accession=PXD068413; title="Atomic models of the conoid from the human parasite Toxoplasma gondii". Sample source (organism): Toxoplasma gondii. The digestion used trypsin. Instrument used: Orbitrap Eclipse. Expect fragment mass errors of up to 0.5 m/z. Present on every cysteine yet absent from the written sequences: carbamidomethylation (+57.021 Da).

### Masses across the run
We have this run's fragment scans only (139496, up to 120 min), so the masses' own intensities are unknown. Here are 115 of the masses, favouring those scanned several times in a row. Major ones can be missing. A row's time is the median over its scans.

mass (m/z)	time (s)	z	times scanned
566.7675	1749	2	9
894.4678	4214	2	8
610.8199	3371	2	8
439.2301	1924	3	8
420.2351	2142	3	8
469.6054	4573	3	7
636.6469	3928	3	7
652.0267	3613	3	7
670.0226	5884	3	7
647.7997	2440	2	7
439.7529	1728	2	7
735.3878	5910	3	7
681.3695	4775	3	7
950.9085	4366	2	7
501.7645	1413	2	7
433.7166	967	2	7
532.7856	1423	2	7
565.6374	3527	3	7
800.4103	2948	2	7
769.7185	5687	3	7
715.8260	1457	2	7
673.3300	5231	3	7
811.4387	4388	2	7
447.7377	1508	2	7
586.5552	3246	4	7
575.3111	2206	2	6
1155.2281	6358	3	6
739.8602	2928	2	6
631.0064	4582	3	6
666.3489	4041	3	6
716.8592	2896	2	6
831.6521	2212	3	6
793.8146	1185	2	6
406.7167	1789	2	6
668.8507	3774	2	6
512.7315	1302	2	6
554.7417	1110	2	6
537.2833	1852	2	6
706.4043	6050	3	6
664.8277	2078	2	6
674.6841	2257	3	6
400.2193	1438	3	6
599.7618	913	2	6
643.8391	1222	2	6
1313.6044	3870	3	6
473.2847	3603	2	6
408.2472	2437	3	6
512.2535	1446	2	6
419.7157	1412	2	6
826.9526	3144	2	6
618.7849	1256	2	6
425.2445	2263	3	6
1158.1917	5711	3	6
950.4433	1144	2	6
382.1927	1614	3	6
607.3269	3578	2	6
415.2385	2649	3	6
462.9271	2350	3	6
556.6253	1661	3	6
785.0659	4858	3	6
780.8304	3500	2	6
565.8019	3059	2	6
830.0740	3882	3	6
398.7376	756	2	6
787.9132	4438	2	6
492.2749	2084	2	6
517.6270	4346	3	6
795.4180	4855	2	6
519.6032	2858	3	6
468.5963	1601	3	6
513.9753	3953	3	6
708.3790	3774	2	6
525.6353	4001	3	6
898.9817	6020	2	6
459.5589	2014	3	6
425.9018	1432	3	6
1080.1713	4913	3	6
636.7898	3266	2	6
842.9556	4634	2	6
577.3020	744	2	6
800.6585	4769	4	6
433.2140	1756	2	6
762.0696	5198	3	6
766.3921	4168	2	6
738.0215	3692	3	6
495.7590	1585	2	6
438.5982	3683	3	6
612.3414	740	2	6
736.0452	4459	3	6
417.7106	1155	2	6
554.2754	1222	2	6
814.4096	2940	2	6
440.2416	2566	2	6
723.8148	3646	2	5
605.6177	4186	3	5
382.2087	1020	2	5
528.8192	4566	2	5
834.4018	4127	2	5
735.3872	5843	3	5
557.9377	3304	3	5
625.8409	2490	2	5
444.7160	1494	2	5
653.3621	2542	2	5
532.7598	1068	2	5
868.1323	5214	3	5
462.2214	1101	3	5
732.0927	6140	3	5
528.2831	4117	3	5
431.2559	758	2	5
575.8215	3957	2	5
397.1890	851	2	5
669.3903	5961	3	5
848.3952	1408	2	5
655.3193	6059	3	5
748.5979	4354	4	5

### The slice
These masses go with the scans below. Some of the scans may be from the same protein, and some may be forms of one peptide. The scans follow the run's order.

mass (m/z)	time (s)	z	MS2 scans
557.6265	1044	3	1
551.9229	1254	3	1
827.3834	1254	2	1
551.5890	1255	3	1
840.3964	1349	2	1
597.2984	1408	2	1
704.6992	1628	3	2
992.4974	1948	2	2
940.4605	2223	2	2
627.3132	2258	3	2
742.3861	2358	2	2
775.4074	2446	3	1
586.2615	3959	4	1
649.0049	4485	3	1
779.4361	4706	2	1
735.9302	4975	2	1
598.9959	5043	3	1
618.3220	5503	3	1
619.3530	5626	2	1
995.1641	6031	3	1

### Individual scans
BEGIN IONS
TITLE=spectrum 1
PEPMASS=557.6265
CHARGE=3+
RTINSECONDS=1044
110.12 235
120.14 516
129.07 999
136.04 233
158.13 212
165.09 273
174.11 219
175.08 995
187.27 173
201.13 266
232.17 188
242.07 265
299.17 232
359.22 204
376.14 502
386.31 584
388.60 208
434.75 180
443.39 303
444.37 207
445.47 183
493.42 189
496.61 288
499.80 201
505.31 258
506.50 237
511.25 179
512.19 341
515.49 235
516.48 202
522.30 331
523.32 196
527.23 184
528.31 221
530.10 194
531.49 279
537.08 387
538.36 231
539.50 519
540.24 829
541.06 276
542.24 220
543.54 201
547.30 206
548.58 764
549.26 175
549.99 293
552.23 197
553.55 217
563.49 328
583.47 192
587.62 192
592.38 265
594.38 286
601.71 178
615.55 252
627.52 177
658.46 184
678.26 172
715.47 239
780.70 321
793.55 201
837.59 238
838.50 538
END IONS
Peak annotations:
110.12	imm(H)
158.13	y1-NH3
175.08	y1
232.17	y2
242.07	b2
386.31	y4
539.50	b10++
543.54	b5
594.38	y6
615.55	y12++
715.47	y14++
Peptide matches:
- KLTVTSNVSM[Oxidation]HAPGGR, 35%
- something unlisted, 65%

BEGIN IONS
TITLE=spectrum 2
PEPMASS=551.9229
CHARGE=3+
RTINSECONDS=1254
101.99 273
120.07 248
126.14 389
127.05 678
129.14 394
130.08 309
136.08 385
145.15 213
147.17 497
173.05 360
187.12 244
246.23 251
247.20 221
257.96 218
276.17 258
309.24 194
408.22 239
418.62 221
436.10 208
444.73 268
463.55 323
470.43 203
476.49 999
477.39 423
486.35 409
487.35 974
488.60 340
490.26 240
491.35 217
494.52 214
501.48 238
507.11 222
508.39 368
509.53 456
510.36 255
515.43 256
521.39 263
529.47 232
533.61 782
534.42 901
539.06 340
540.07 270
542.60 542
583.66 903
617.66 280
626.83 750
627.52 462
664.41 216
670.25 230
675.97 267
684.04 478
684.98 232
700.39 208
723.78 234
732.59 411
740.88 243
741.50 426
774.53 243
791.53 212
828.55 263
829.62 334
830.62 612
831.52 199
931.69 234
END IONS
Peak annotations:
129.14	y1-H2O
136.08	imm(Y)
145.15	a2
147.17	y1
173.05	b2
276.17	y2
418.62	y11+++ or y7++
476.49	y8++
487.35	b9++
494.52	y13+++
533.61	y9++
583.66	y10++
626.83	y11++
684.04	y12++
740.88	y13++
Peptide matches:
- GDNNSVDDRGLYAEK with an M+1 precursor, 99%

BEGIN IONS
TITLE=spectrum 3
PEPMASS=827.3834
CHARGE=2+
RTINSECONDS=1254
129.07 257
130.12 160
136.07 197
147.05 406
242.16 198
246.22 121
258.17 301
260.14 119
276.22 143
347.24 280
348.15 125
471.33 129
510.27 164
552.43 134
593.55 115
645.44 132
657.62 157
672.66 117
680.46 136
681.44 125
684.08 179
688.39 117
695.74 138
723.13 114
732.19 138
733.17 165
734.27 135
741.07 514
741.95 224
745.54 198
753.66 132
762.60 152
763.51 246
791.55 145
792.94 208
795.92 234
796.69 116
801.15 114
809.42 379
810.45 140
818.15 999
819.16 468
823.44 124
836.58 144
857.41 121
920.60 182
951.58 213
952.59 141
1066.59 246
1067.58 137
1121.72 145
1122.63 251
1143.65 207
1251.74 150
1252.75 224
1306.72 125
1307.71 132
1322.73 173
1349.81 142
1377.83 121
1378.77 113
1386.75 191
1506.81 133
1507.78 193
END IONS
Peak annotations:
136.07	imm(Y)
147.05	y1
258.17	y2-H2O
276.22	y2
347.24	y3
510.27	y4
680.46	y6
684.08	y12++
741.07	y13++
818.15	precursor-H2O++
836.58	y7
951.58	y8
952.59	y8 M+1
1066.59	y9
1067.58	y9 M+1
1143.65	b11
1252.75	y11
1306.72	b12
1506.81	b14
Peptide matches:
- GDNNSVDDRGLYAEK with an M+1 precursor, 99%

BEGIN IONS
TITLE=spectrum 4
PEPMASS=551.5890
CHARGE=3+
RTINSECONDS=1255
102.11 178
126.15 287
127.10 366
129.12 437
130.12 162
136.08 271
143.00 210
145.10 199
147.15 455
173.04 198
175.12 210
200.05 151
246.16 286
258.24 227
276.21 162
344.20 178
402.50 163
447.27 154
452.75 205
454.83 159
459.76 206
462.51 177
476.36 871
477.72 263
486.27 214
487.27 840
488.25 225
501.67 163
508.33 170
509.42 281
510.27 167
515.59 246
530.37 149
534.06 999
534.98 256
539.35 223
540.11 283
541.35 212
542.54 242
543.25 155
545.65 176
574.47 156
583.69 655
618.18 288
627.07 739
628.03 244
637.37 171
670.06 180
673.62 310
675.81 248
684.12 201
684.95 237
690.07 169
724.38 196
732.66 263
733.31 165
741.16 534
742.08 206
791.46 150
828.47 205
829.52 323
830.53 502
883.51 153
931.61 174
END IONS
Peak annotations:
129.12	y1-H2O
136.08	imm(Y)
145.10	a2
147.15	y1
173.04	b2
276.21	y2
476.36	y8++
487.27	b9++
534.06	y9++
545.65	precursor-H2O+++
583.69	y10++
627.07	y11++
684.12	y12++
741.16	y13++
Peptide matches:
- GDNNSVDDRGLYAEK, 99%

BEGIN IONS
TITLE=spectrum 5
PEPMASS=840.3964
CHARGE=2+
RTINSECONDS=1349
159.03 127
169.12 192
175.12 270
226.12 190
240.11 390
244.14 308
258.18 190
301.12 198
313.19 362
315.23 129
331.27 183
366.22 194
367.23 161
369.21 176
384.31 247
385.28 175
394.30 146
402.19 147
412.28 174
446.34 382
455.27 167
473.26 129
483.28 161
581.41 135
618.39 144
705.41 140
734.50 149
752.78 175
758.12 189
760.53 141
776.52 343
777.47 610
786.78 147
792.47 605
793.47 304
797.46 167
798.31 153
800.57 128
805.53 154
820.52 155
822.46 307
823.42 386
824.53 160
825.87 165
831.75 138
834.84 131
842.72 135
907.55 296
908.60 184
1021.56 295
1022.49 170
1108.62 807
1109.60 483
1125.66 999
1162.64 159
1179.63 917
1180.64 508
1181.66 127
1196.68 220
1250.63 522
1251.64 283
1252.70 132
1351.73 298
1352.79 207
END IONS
Peak annotations:
169.12	b2-H2O
175.12	y1
258.18	b3
412.28	b5-H2O
446.34	y4
483.28	b6-H2O
618.39	y6
705.41	y7
792.47	y8
793.47	y8 M+1
831.75	precursor-H2O++
907.55	y9
908.60	y9 M+1
1021.56	y10
1022.49	y10 M+1
1108.62	y11
1109.60	y11 M+1
1179.63	y12
1180.64	y12 M+1
1250.63	y13
1251.64	y13 M+1
1351.73	y14
1352.79	y14 M+1
Peptide matches:
- VSAATAASNDSSGDSLAR, 99%

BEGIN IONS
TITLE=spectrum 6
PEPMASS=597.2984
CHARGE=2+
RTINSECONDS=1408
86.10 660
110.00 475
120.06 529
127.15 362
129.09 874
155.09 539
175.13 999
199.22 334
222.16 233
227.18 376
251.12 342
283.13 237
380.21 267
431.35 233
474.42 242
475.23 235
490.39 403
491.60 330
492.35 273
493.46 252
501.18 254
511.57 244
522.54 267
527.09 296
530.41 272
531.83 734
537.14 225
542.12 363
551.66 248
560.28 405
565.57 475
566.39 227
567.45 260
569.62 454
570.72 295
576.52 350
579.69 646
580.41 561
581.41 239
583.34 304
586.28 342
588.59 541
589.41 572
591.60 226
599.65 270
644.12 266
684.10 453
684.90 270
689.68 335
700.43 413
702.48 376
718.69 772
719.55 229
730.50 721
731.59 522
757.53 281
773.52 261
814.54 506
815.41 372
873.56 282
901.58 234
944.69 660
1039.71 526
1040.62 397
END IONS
Peak annotations:
86.10	imm(L/I)
127.15	a2
155.09	b2
175.13	y1
380.21	b5
490.39	y4
511.57	y11-H2O++
588.59	precursor-H2O++
591.60	b8
700.43	y6
757.53	y7
814.54	y8
1039.71	y11
1040.62	y11 M+1
Peptide matches:
- GPGPAGGPLGEER, 99%

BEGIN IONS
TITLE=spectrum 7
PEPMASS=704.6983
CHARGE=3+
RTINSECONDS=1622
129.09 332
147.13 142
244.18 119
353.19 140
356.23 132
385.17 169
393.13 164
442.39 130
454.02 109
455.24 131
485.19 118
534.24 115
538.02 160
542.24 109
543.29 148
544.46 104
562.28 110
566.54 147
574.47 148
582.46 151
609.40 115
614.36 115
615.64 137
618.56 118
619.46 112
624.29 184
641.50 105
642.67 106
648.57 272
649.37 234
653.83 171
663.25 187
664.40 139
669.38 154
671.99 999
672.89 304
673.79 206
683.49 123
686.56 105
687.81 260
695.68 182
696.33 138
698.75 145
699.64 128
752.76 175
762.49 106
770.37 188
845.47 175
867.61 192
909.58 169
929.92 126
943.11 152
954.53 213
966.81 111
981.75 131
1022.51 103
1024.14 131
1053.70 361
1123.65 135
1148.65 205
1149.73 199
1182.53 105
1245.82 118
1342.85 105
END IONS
Peak annotations:
129.09	y1-H2O
147.13	y1
244.18	y2-NH3
485.19	b5
669.38	b7
671.99	y12++
698.75	precursor-H2O+++
770.37	b8
867.61	b9
943.11	y18++
1148.65	y10
1245.82	y11
1342.85	y12
Peptide matches:
- KVADALATPPSGEEVKEENK, 90%

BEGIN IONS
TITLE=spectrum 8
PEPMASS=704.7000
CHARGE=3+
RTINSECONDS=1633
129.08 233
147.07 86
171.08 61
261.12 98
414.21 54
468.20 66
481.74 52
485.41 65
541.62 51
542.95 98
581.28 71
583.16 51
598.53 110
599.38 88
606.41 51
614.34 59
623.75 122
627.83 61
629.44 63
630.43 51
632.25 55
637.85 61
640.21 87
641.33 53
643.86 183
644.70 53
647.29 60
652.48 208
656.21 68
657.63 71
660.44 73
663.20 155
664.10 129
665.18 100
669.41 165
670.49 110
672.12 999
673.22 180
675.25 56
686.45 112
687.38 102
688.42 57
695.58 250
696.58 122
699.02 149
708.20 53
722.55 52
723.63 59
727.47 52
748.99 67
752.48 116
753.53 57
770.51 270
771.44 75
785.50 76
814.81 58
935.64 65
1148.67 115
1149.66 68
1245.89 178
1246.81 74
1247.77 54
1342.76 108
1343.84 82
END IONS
Same precursor as scan 7 and at about the same time. Shared peaks include scan 7's b5, b7, b8, y1, y10, y11, y12 and y12++.
Peak annotations:
129.08	y1-H2O
147.07	y1
261.12	y2
414.21	b4
485.41	b5
598.53	b6
614.34	y11-H2O++
623.75	y11++
647.29	y5
652.48	b7-NH3
663.20	y12-H2O++
669.41	b7
672.12	y12++
699.02	precursor-H2O+++
722.55	y13++
748.99	y14-H2O++
752.48	b8-H2O
770.51	b8
771.44	b8 M+1
814.81	y15++
1148.67	y10
1149.66	y10 M+1
1245.89	y11
1246.81	y11 M+1
1342.76	y12
1343.84	y12 M+1
Peptide matches:
- KVADALATPPSGEEVKEENK, 99%

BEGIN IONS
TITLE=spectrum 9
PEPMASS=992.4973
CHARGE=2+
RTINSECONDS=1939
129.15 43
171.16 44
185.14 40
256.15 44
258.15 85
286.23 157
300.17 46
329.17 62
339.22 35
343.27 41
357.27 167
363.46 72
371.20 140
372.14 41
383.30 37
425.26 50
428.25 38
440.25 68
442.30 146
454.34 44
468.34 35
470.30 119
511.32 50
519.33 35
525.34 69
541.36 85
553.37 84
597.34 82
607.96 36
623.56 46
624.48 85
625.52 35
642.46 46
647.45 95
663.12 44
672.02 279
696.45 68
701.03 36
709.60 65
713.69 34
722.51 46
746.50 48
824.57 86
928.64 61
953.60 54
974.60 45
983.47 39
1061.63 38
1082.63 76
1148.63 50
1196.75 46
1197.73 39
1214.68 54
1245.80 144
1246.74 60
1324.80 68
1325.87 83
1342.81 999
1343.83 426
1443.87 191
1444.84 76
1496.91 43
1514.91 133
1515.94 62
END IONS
Relative to scan 7, the neutral mass is about 128.09 Da lighter. The peaks in common include that scan's y10, y11, y12 and y12++. Moved by the same mass: scan 7's b5 to 357.27 (b4 here), b7 to 541.36 (b6 here), b8 to 642.46 (b7 here).
Peak annotations:
129.15	y1-H2O
171.16	b2
258.15	a3
286.23	b3
329.17	a4
339.22	b4-H2O
357.27	b4
442.30	a5
470.30	b5
519.33	y4
541.36	b6
623.56	y11++
624.48	b7-H2O
625.52	b7-H2O M+1
642.46	b7
647.45	y5
672.02	y12++
746.50	y6
1061.63	y9
1148.63	y10
1245.80	y11
1246.74	y11 M+1
1324.80	y12-H2O
1325.87	y12-NH3
1342.81	y12
1343.83	y12 M+1
1443.87	y13
1444.84	y13 M+1
1496.91	y14-H2O
1514.91	y14
1515.94	y14 M+1
Peptide matches:
- VADALATPPSGEEVKEENK, 99%

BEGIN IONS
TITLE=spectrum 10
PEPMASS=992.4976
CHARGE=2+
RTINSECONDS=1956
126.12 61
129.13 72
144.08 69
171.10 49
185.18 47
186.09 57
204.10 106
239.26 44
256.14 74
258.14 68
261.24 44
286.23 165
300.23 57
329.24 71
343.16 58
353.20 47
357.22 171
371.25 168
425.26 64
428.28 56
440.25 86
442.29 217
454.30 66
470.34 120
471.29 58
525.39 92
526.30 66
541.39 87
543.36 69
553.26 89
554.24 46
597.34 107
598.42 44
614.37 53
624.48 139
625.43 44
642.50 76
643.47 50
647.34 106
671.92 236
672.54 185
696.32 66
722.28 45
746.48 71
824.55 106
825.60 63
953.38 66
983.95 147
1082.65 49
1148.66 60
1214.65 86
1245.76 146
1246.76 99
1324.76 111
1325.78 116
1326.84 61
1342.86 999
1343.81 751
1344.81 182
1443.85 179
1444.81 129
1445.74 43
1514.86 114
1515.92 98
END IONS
Same precursor as scan 9 and at about the same time. The peaks in common include that scan's y5, y6, y10, y11, y12, y12++, y13 and y14.
Peak annotations:
129.13	y1-H2O
171.10	b2
258.14	a3
261.24	y2
286.23	b3
329.24	a4
357.22	b4
442.29	a5
470.34	b5
541.39	b6
624.48	b7-H2O
625.43	b7-H2O M+1
642.50	b7
647.34	y5
671.92	y12++
746.48	y6
1148.66	y10
1245.76	y11
1246.76	y11 M+1
1324.76	y12-H2O
1325.78	y12-NH3
1326.84	y12-NH3 M+1
1342.86	y12
1343.81	y12 M+1
1443.85	y13
1444.81	y13 M+1
1514.86	y14
1515.92	y14 M+1
Peptide matches:
- VADALATPPSGEEVKEENK, 99%

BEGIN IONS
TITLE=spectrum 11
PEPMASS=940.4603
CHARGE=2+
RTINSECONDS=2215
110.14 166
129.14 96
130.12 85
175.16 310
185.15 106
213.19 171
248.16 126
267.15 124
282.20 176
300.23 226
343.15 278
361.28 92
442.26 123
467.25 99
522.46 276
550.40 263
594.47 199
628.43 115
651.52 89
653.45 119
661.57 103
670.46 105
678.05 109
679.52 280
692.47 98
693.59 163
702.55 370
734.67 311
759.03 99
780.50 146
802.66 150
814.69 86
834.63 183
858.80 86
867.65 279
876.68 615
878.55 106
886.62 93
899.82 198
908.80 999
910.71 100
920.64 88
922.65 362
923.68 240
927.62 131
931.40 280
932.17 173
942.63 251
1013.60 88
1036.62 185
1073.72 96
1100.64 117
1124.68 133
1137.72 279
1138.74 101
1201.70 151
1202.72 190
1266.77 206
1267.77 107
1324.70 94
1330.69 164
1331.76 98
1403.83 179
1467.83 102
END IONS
Peak annotations:
110.14	imm(H)
129.14	y1-H2O
185.15	a2
213.19	b2
248.16	y2
282.20	b3-H2O
300.23	b3
361.28	y3
522.46	a5
550.40	b5
651.52	a6
661.57	b6-H2O
679.52	b6
734.67	y13++
780.50	b7
834.63	y15++
867.65	b8
920.64	b9-H2O
931.40	precursor-H2O++
942.63	y8
1013.60	y9
1100.64	y10
1124.68	b11
1201.70	y11
1330.69	y12
1331.76	y12 M+1
1467.83	y13
Peptide matches:
- VLSLHETSAGEM[Oxidation]TM[Oxidation]LTK, 99%

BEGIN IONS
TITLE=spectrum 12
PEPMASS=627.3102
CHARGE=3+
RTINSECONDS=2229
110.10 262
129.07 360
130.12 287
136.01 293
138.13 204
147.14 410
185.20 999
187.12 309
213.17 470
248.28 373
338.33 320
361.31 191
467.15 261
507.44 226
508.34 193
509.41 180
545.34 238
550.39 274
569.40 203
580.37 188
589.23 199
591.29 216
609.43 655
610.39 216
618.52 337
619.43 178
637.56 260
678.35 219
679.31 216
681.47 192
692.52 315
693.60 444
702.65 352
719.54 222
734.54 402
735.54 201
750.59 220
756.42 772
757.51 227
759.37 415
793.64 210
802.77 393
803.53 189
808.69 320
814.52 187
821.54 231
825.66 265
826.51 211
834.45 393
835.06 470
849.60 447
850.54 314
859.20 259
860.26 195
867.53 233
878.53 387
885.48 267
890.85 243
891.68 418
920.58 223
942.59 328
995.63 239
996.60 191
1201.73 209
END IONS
Same neutral mass as scan 11, at another charge and at about the same time. The peaks in common include scan 11's b2, b5, y2, y3, y8, y11, y13++ and y15++.
Peak annotations:
110.10	imm(H)
147.14	y1
185.20	a2
213.17	b2
248.28	y2
361.31	y3
507.44	y9++
508.34	y4
550.39	b5
591.29	y5-H2O
609.43	y5
610.39	y5 M+1
734.54	y13++
756.42	y6
757.51	y6 M+1
825.66	y15-H2O++
834.45	y15++
867.53	b8 or b16++
885.48	y7
890.85	y16++
920.58	b9-H2O
942.59	y8
995.63	b10
996.60	b10 M+1
1201.73	y11
Peptide matches:
- VLSLHETSAGEM[Oxidation]TM[Oxidation]LTK, 99%

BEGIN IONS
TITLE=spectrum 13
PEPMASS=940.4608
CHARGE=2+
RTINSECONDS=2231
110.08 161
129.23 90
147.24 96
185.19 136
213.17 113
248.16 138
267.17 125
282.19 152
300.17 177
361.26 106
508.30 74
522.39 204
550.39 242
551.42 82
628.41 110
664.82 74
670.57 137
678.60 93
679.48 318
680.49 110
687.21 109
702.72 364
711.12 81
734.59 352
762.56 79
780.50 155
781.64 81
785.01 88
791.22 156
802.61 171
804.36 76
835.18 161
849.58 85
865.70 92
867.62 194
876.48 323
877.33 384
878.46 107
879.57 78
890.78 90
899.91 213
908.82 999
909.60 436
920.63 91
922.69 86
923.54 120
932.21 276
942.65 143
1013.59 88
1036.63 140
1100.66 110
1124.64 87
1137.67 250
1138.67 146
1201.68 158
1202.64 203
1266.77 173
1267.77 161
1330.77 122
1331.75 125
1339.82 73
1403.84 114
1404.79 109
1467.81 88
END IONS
The same precursor as scan 11 and at about the same time. Recurring here: that scan's y3, y8, y9, y10, y11, y12, y13 and y13++.
Peak annotations:
110.08	imm(H)
129.23	y1-H2O
147.24	y1
185.19	a2
213.17	b2
248.16	y2
282.19	b3-H2O
300.17	b3
361.26	y3
508.30	y4
522.39	a5
550.39	b5
551.42	b5 M+1
679.48	b6
680.49	b6 M+1
734.59	y13++
762.56	b7-H2O
780.50	b7
781.64	b7 M+1
791.22	y14++
849.58	b8-H2O
867.62	b8 or b16++
920.63	b9-H2O
942.65	y8
1013.59	y9
1100.66	y10
1124.64	b11
1201.68	y11
1330.77	y12
1331.75	y12 M+1
1467.81	y13
Peptide matches:
- VLSLHETSAGEM[Oxidation]TM[Oxidation]LTK, 99%

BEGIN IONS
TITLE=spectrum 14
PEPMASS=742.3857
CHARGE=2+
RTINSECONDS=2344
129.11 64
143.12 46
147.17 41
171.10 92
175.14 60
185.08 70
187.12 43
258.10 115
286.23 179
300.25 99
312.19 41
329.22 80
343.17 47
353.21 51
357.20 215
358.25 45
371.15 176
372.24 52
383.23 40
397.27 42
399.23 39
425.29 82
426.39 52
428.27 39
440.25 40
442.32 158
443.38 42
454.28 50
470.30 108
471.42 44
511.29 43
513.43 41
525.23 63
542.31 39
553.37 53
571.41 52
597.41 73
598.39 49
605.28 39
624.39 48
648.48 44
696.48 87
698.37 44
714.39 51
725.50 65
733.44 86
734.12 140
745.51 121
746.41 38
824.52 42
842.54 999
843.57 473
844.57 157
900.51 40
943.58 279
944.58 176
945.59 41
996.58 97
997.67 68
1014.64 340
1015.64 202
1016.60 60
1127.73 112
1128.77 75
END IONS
Relative to scan 9, this peptide measures about 500.22 Da lighter. The peaks in common include scan 9's b2, b3, b4 and b5. Shifted by that mass: that scan's y5 to 147.17 (y1 here), y10 to 648.48 (y6 here), y11 to 745.51 (y7 here), y12 to 842.54 (y8 here), y13 to 943.58 (y9 here).
Peak annotations:
129.11	y1-H2O
143.12	a2
147.17	y1
171.10	b2
258.10	a3
286.23	b3
329.22	a4
357.20	b4
442.32	a5
470.30	b5
471.42	b5 M+1
513.43	a6
624.39	b7-H2O
648.48	y6
733.44	precursor-H2O++
745.51	y7
746.41	y7 M+1
824.52	y8-H2O
842.54	y8
843.57	y8 M+1
943.58	y9
944.58	y9 M+1
996.58	y10-H2O
1014.64	y10
1015.64	y10 M+1
1127.73	y11
1128.77	y11 M+1
Peptide matches:
- VADALATPPSGEEVK, 99%

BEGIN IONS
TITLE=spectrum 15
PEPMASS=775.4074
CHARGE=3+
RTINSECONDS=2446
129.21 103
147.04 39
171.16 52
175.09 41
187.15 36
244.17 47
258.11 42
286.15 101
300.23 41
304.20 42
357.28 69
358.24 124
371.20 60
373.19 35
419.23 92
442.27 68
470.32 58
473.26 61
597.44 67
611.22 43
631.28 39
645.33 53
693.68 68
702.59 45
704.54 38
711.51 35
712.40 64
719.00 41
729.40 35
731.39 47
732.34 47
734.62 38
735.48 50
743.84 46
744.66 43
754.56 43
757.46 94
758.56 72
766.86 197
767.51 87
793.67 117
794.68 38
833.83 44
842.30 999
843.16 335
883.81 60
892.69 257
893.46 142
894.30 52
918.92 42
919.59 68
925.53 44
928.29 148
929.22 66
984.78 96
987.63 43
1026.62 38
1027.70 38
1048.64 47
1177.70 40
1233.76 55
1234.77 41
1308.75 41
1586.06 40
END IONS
Compared with scan 10, this peptide measures about 340.22 Da heavier. Shared peaks include that scan's b2, b3 and b4. Moved by the same mass, divided by the ion's charge: scan 10's y5 to 987.63 (y8 here), y12++ to 842.30 (y15++ here).
Peak annotations:
171.16	b2
175.09	y1
244.17	y4++
258.11	a3
286.15	b3
357.28	b4
419.23	b9++
442.27	a5
712.40	y6-H2O
793.67	y14++
842.30	y15++
892.69	y16++
928.29	y17++
984.78	y18++
987.63	y8
Peptide matches:
- VADALATPPSGEEVKEENKLAR, 99%

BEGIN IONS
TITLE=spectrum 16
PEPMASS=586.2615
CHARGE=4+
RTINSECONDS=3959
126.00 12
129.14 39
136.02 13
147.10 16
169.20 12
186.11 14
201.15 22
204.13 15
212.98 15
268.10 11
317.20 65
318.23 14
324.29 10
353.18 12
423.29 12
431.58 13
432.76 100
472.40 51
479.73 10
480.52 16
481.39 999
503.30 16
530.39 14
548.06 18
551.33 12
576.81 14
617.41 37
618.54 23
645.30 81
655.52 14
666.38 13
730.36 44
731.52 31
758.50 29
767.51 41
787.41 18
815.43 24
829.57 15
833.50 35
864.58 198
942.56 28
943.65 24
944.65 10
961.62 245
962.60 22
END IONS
Peak annotations: no assignments
Peptide matches: not identified

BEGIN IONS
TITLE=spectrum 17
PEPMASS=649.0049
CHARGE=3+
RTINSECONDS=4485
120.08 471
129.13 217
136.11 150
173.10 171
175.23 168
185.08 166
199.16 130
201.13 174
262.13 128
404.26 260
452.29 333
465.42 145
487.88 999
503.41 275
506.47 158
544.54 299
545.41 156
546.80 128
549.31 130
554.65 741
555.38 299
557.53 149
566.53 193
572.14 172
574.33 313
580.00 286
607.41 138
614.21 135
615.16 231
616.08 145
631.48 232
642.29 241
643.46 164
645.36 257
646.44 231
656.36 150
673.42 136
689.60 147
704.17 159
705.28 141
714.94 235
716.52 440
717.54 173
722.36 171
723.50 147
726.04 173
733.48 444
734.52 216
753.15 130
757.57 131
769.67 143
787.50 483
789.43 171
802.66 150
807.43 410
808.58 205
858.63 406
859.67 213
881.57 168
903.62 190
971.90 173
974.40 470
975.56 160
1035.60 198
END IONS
Peak annotations:
120.08	imm(F)
129.13	a1
136.11	b3++
175.23	y1
452.29	b10++
487.88	b11++
503.41	y5
544.54	b12++
574.33	y6
580.00	b13++
642.29	b8
645.36	y7
716.52	y8
717.54	y8 M+1
757.57	b18++
787.50	y9
789.43	b9
858.63	y10
859.67	y10 M+1
903.62	b10
974.40	b11
975.56	b11 M+1
Peptide matches:
- RGGGDGAAFNALAAAAAASVAR, 99%

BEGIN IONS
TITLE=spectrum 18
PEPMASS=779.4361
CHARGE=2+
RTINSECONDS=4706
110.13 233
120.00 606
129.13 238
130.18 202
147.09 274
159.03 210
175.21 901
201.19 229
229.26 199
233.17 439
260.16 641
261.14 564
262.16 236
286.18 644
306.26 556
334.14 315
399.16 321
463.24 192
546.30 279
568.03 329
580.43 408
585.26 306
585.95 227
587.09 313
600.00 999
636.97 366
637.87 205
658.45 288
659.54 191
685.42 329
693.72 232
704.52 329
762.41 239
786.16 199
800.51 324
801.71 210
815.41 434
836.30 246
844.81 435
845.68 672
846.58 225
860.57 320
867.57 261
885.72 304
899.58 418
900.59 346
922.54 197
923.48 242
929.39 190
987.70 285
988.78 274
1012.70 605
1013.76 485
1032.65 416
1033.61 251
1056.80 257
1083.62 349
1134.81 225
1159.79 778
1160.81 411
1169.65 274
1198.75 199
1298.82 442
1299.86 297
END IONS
Peak annotations:
120.00	imm(F)
129.13	y1-H2O
147.09	y1
260.16	y2
286.18	b3
399.16	b4
546.30	b5
580.43	y10++
636.97	y11++
685.42	y6
693.72	y12++
800.51	y7
899.58	y8
1012.70	y9
1013.76	y9 M+1
1159.79	y10
1160.81	y10 M+1
1298.82	b12
1299.86	b12 M+1
Peptide matches:
- GDILFLVDRGPDLK, 99%

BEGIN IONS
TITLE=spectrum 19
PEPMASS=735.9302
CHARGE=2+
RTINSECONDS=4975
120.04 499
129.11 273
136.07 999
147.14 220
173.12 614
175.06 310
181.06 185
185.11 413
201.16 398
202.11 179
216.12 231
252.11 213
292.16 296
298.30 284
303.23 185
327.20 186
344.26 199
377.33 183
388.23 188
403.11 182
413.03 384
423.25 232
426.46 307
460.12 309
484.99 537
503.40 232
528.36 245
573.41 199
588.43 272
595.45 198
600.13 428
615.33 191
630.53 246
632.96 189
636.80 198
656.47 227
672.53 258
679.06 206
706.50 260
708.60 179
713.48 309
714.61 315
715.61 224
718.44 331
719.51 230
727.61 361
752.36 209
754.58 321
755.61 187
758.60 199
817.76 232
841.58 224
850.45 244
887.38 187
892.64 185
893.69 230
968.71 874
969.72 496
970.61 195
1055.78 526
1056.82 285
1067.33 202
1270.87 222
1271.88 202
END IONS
Peak annotations:
129.11	y1-H2O
147.14	y1
173.12	a2
201.16	b2
327.20	b4-H2O
388.23	a5
460.12	y4
484.99	y9++
503.40	b6
528.36	y10++
573.41	y5
600.13	b7
630.53	y6
713.48	b8
758.60	y7
841.58	b9
968.71	y9
969.72	y9 M+1
1055.78	y10
1056.82	y10 M+1
1270.87	y13
1271.88	y13 M+1
Peptide matches:
- SLSGASPLQGLSLLK, 99%

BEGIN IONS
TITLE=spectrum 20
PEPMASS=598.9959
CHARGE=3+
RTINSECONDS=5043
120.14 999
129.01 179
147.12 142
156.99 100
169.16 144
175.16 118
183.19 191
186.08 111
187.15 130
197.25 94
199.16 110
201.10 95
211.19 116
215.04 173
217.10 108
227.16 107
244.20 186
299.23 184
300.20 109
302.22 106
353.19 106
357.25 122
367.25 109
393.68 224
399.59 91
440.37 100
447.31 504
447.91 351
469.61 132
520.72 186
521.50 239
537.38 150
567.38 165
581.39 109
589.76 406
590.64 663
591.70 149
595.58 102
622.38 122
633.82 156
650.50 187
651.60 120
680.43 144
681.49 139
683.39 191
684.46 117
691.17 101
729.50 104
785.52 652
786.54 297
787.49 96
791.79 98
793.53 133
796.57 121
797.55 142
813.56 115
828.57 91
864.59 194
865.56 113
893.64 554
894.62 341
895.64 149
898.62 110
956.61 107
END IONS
Peak annotations:
175.16	y1
187.15	a2
215.04	b2
302.22	b3
567.38	y5
680.43	y6
683.39	b14++
691.17	y14++
793.53	y7
864.59	y8
865.56	y8 M+1
Peptide matches:
- VDSLDASSGVALLHALAR, 90%

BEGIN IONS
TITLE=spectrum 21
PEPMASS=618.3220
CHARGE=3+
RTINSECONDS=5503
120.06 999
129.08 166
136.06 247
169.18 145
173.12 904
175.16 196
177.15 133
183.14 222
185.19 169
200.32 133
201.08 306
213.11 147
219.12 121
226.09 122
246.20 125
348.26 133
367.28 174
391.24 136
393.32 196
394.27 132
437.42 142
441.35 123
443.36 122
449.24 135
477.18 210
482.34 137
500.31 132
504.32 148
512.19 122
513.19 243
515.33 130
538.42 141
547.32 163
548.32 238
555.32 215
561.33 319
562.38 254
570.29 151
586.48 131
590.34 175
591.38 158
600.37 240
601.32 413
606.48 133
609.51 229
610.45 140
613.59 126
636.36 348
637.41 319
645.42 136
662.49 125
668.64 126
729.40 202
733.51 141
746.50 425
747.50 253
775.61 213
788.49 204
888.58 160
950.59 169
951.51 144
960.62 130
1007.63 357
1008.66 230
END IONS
Peak annotations:
120.06	imm(F)
175.16	y1
183.14	b2-NH3
246.20	y2
393.32	y3
504.32	y10++
547.32	b5-H2O
548.32	b5-NH3
561.33	y5
600.37	y6-H2O
601.32	y6-NH3
609.51	y12++ or b12-H2O++
636.36	b6
729.40	y7-NH3
733.51	b7
746.50	y7
747.50	y7 M+1
950.59	y9
960.62	b10
1007.63	y10
1008.66	y10 M+1
Peptide matches:
- QAFFAAPLGGFQGPAFAR, 99%

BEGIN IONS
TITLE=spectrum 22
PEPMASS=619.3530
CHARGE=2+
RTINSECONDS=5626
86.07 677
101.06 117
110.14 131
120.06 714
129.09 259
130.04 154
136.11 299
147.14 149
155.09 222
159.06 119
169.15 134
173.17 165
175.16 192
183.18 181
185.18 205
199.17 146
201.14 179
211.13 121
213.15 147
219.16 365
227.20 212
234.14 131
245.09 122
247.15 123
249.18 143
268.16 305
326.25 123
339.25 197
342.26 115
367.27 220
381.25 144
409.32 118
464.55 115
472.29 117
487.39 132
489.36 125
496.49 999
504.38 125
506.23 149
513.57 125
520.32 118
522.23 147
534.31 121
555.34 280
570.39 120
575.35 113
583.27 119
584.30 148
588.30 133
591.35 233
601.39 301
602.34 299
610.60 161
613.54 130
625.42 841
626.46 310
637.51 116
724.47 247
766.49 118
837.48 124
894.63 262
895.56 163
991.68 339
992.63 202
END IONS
Peak annotations:
86.07	imm(L/I)
120.06	imm(F)
129.09	y1-H2O
147.14	y1
219.16	a2
234.14	y2
247.15	b2
326.25	b3-H2O
381.25	y3
496.49	y9++
610.60	precursor-H2O++
613.54	b6
625.42	y5
626.46	y5 M+1
724.47	y6
837.48	y7
894.63	y8
895.56	y8 M+1
991.68	y9
992.63	y9 M+1
Peptide matches:
- VFPGLVPFFSK, 99%

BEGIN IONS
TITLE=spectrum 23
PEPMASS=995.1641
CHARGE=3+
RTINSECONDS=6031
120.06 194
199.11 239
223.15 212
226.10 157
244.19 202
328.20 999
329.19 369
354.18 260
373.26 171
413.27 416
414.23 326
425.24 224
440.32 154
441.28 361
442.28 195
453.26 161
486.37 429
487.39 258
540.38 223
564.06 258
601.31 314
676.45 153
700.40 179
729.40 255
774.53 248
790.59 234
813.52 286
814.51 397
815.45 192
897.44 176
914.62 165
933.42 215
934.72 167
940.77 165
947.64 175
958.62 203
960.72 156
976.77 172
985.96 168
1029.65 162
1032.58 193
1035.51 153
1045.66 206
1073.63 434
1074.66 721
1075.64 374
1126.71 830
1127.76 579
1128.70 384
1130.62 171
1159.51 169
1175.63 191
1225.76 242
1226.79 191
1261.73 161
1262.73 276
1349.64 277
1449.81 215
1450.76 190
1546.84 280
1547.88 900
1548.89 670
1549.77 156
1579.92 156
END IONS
Peak annotations:
120.06	imm(F)
564.06	y10++
700.40	y6
729.40	b8
813.52	y7
947.64	y17-H2O++
1029.65	y9
1035.51	y19++
1126.71	y10
1225.76	y11
1226.79	y11 M+1
Peptide matches:
- SGAAVEDVPSSAFVSPQQVPESIFTASFK with an M+1 precursor, 85%
- something unlisted, 15%

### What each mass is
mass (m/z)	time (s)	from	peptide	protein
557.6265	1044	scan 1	KLTVTSNVSM[Oxidation]HAPGGR (only a guess)	Uncharacterized protein (S8GTN7), if the peptide is right
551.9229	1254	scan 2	GDNNSVDDRGLYAEK with an M+1 precursor	Signal peptidase complex catalytic subunit SEC11 (A0A125YQA1)
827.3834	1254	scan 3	GDNNSVDDRGLYAEK with an M+1 precursor	Signal peptidase complex catalytic subunit SEC11 (A0A125YQA1)
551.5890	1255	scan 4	GDNNSVDDRGLYAEK	Signal peptidase complex catalytic subunit SEC11 (A0A125YQA1)
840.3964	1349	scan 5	VSAATAASNDSSGDSLAR	RAP domain-containing protein (S8EWW2)
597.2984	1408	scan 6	GPGPAGGPLGEER	Uncharacterized protein (S8GTN7)
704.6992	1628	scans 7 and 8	KVADALATPPSGEEVKEENK	Signal peptidase complex catalytic subunit SEC11 (A0A125YQA1)
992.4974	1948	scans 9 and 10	VADALATPPSGEEVKEENK	Signal peptidase complex catalytic subunit SEC11 (A0A125YQA1)
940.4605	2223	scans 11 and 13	VLSLHETSAGEM[Oxidation]TM[Oxidation]LTK	Signal peptidase complex catalytic subunit SEC11 (A0A125YQA1)
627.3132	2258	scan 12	VLSLHETSAGEM[Oxidation]TM[Oxidation]LTK	Signal peptidase complex catalytic subunit SEC11 (A0A125YQA1)
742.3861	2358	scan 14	VADALATPPSGEEVK	Signal peptidase complex catalytic subunit SEC11 (A0A125YQA1)
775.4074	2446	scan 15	VADALATPPSGEEVKEENKLAR	Signal peptidase complex catalytic subunit SEC11 (A0A125YQA1)
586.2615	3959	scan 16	unlabelled	-
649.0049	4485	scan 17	RGGGDGAAFNALAAAAAASVAR	Uncharacterized protein (S8GTN7)
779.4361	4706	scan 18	GDILFLVDRGPDLK	Signal peptidase complex catalytic subunit SEC11 (A0A125YQA1)
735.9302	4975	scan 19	SLSGASPLQGLSLLK	RAP domain-containing protein (S8EWW2)
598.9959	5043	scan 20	VDSLDASSGVALLHALAR	RAP domain-containing protein (S8EWW2)
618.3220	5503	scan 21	QAFFAAPLGGFQGPAFAR	Uncharacterized protein (S8GTN7)
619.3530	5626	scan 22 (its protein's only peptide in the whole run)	VFPGLVPFFSK	Regulator of chromosome condensation (RCC1) repeat-containing protein (S8G9Q5) (rests on one peptide)
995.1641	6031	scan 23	SGAAVEDVPSSAFVSPQQVPESIFTASFK with an M+1 precursor	RAP domain-containing protein (S8EWW2)

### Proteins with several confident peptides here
- Scans 2, 3, 4, 7, 8, 9, 10, 11, 12, 13, 14, 15 and 18: 7 peptides of Signal peptidase complex catalytic subunit SEC11 (TGME49_280740, A0A125YQA1). These scans cover residues 7-29, 109-122 and 142-173 of its 223 residues.
- Scans 5, 19, 20 and 23: 4 peptides of RAP domain-containing protein (TGME49_211890, S8EWW2). These scans cover residues 625-642, 1561-1593 and 4258-4286 of its 5232 residues.
- Scans 6, 17 and 21: 3 peptides of Uncharacterized protein (TGME49_275990, S8GTN7). These scans cover residues 5-26 and 865-895 of its 1174 residues. Scan 1 may belong here too.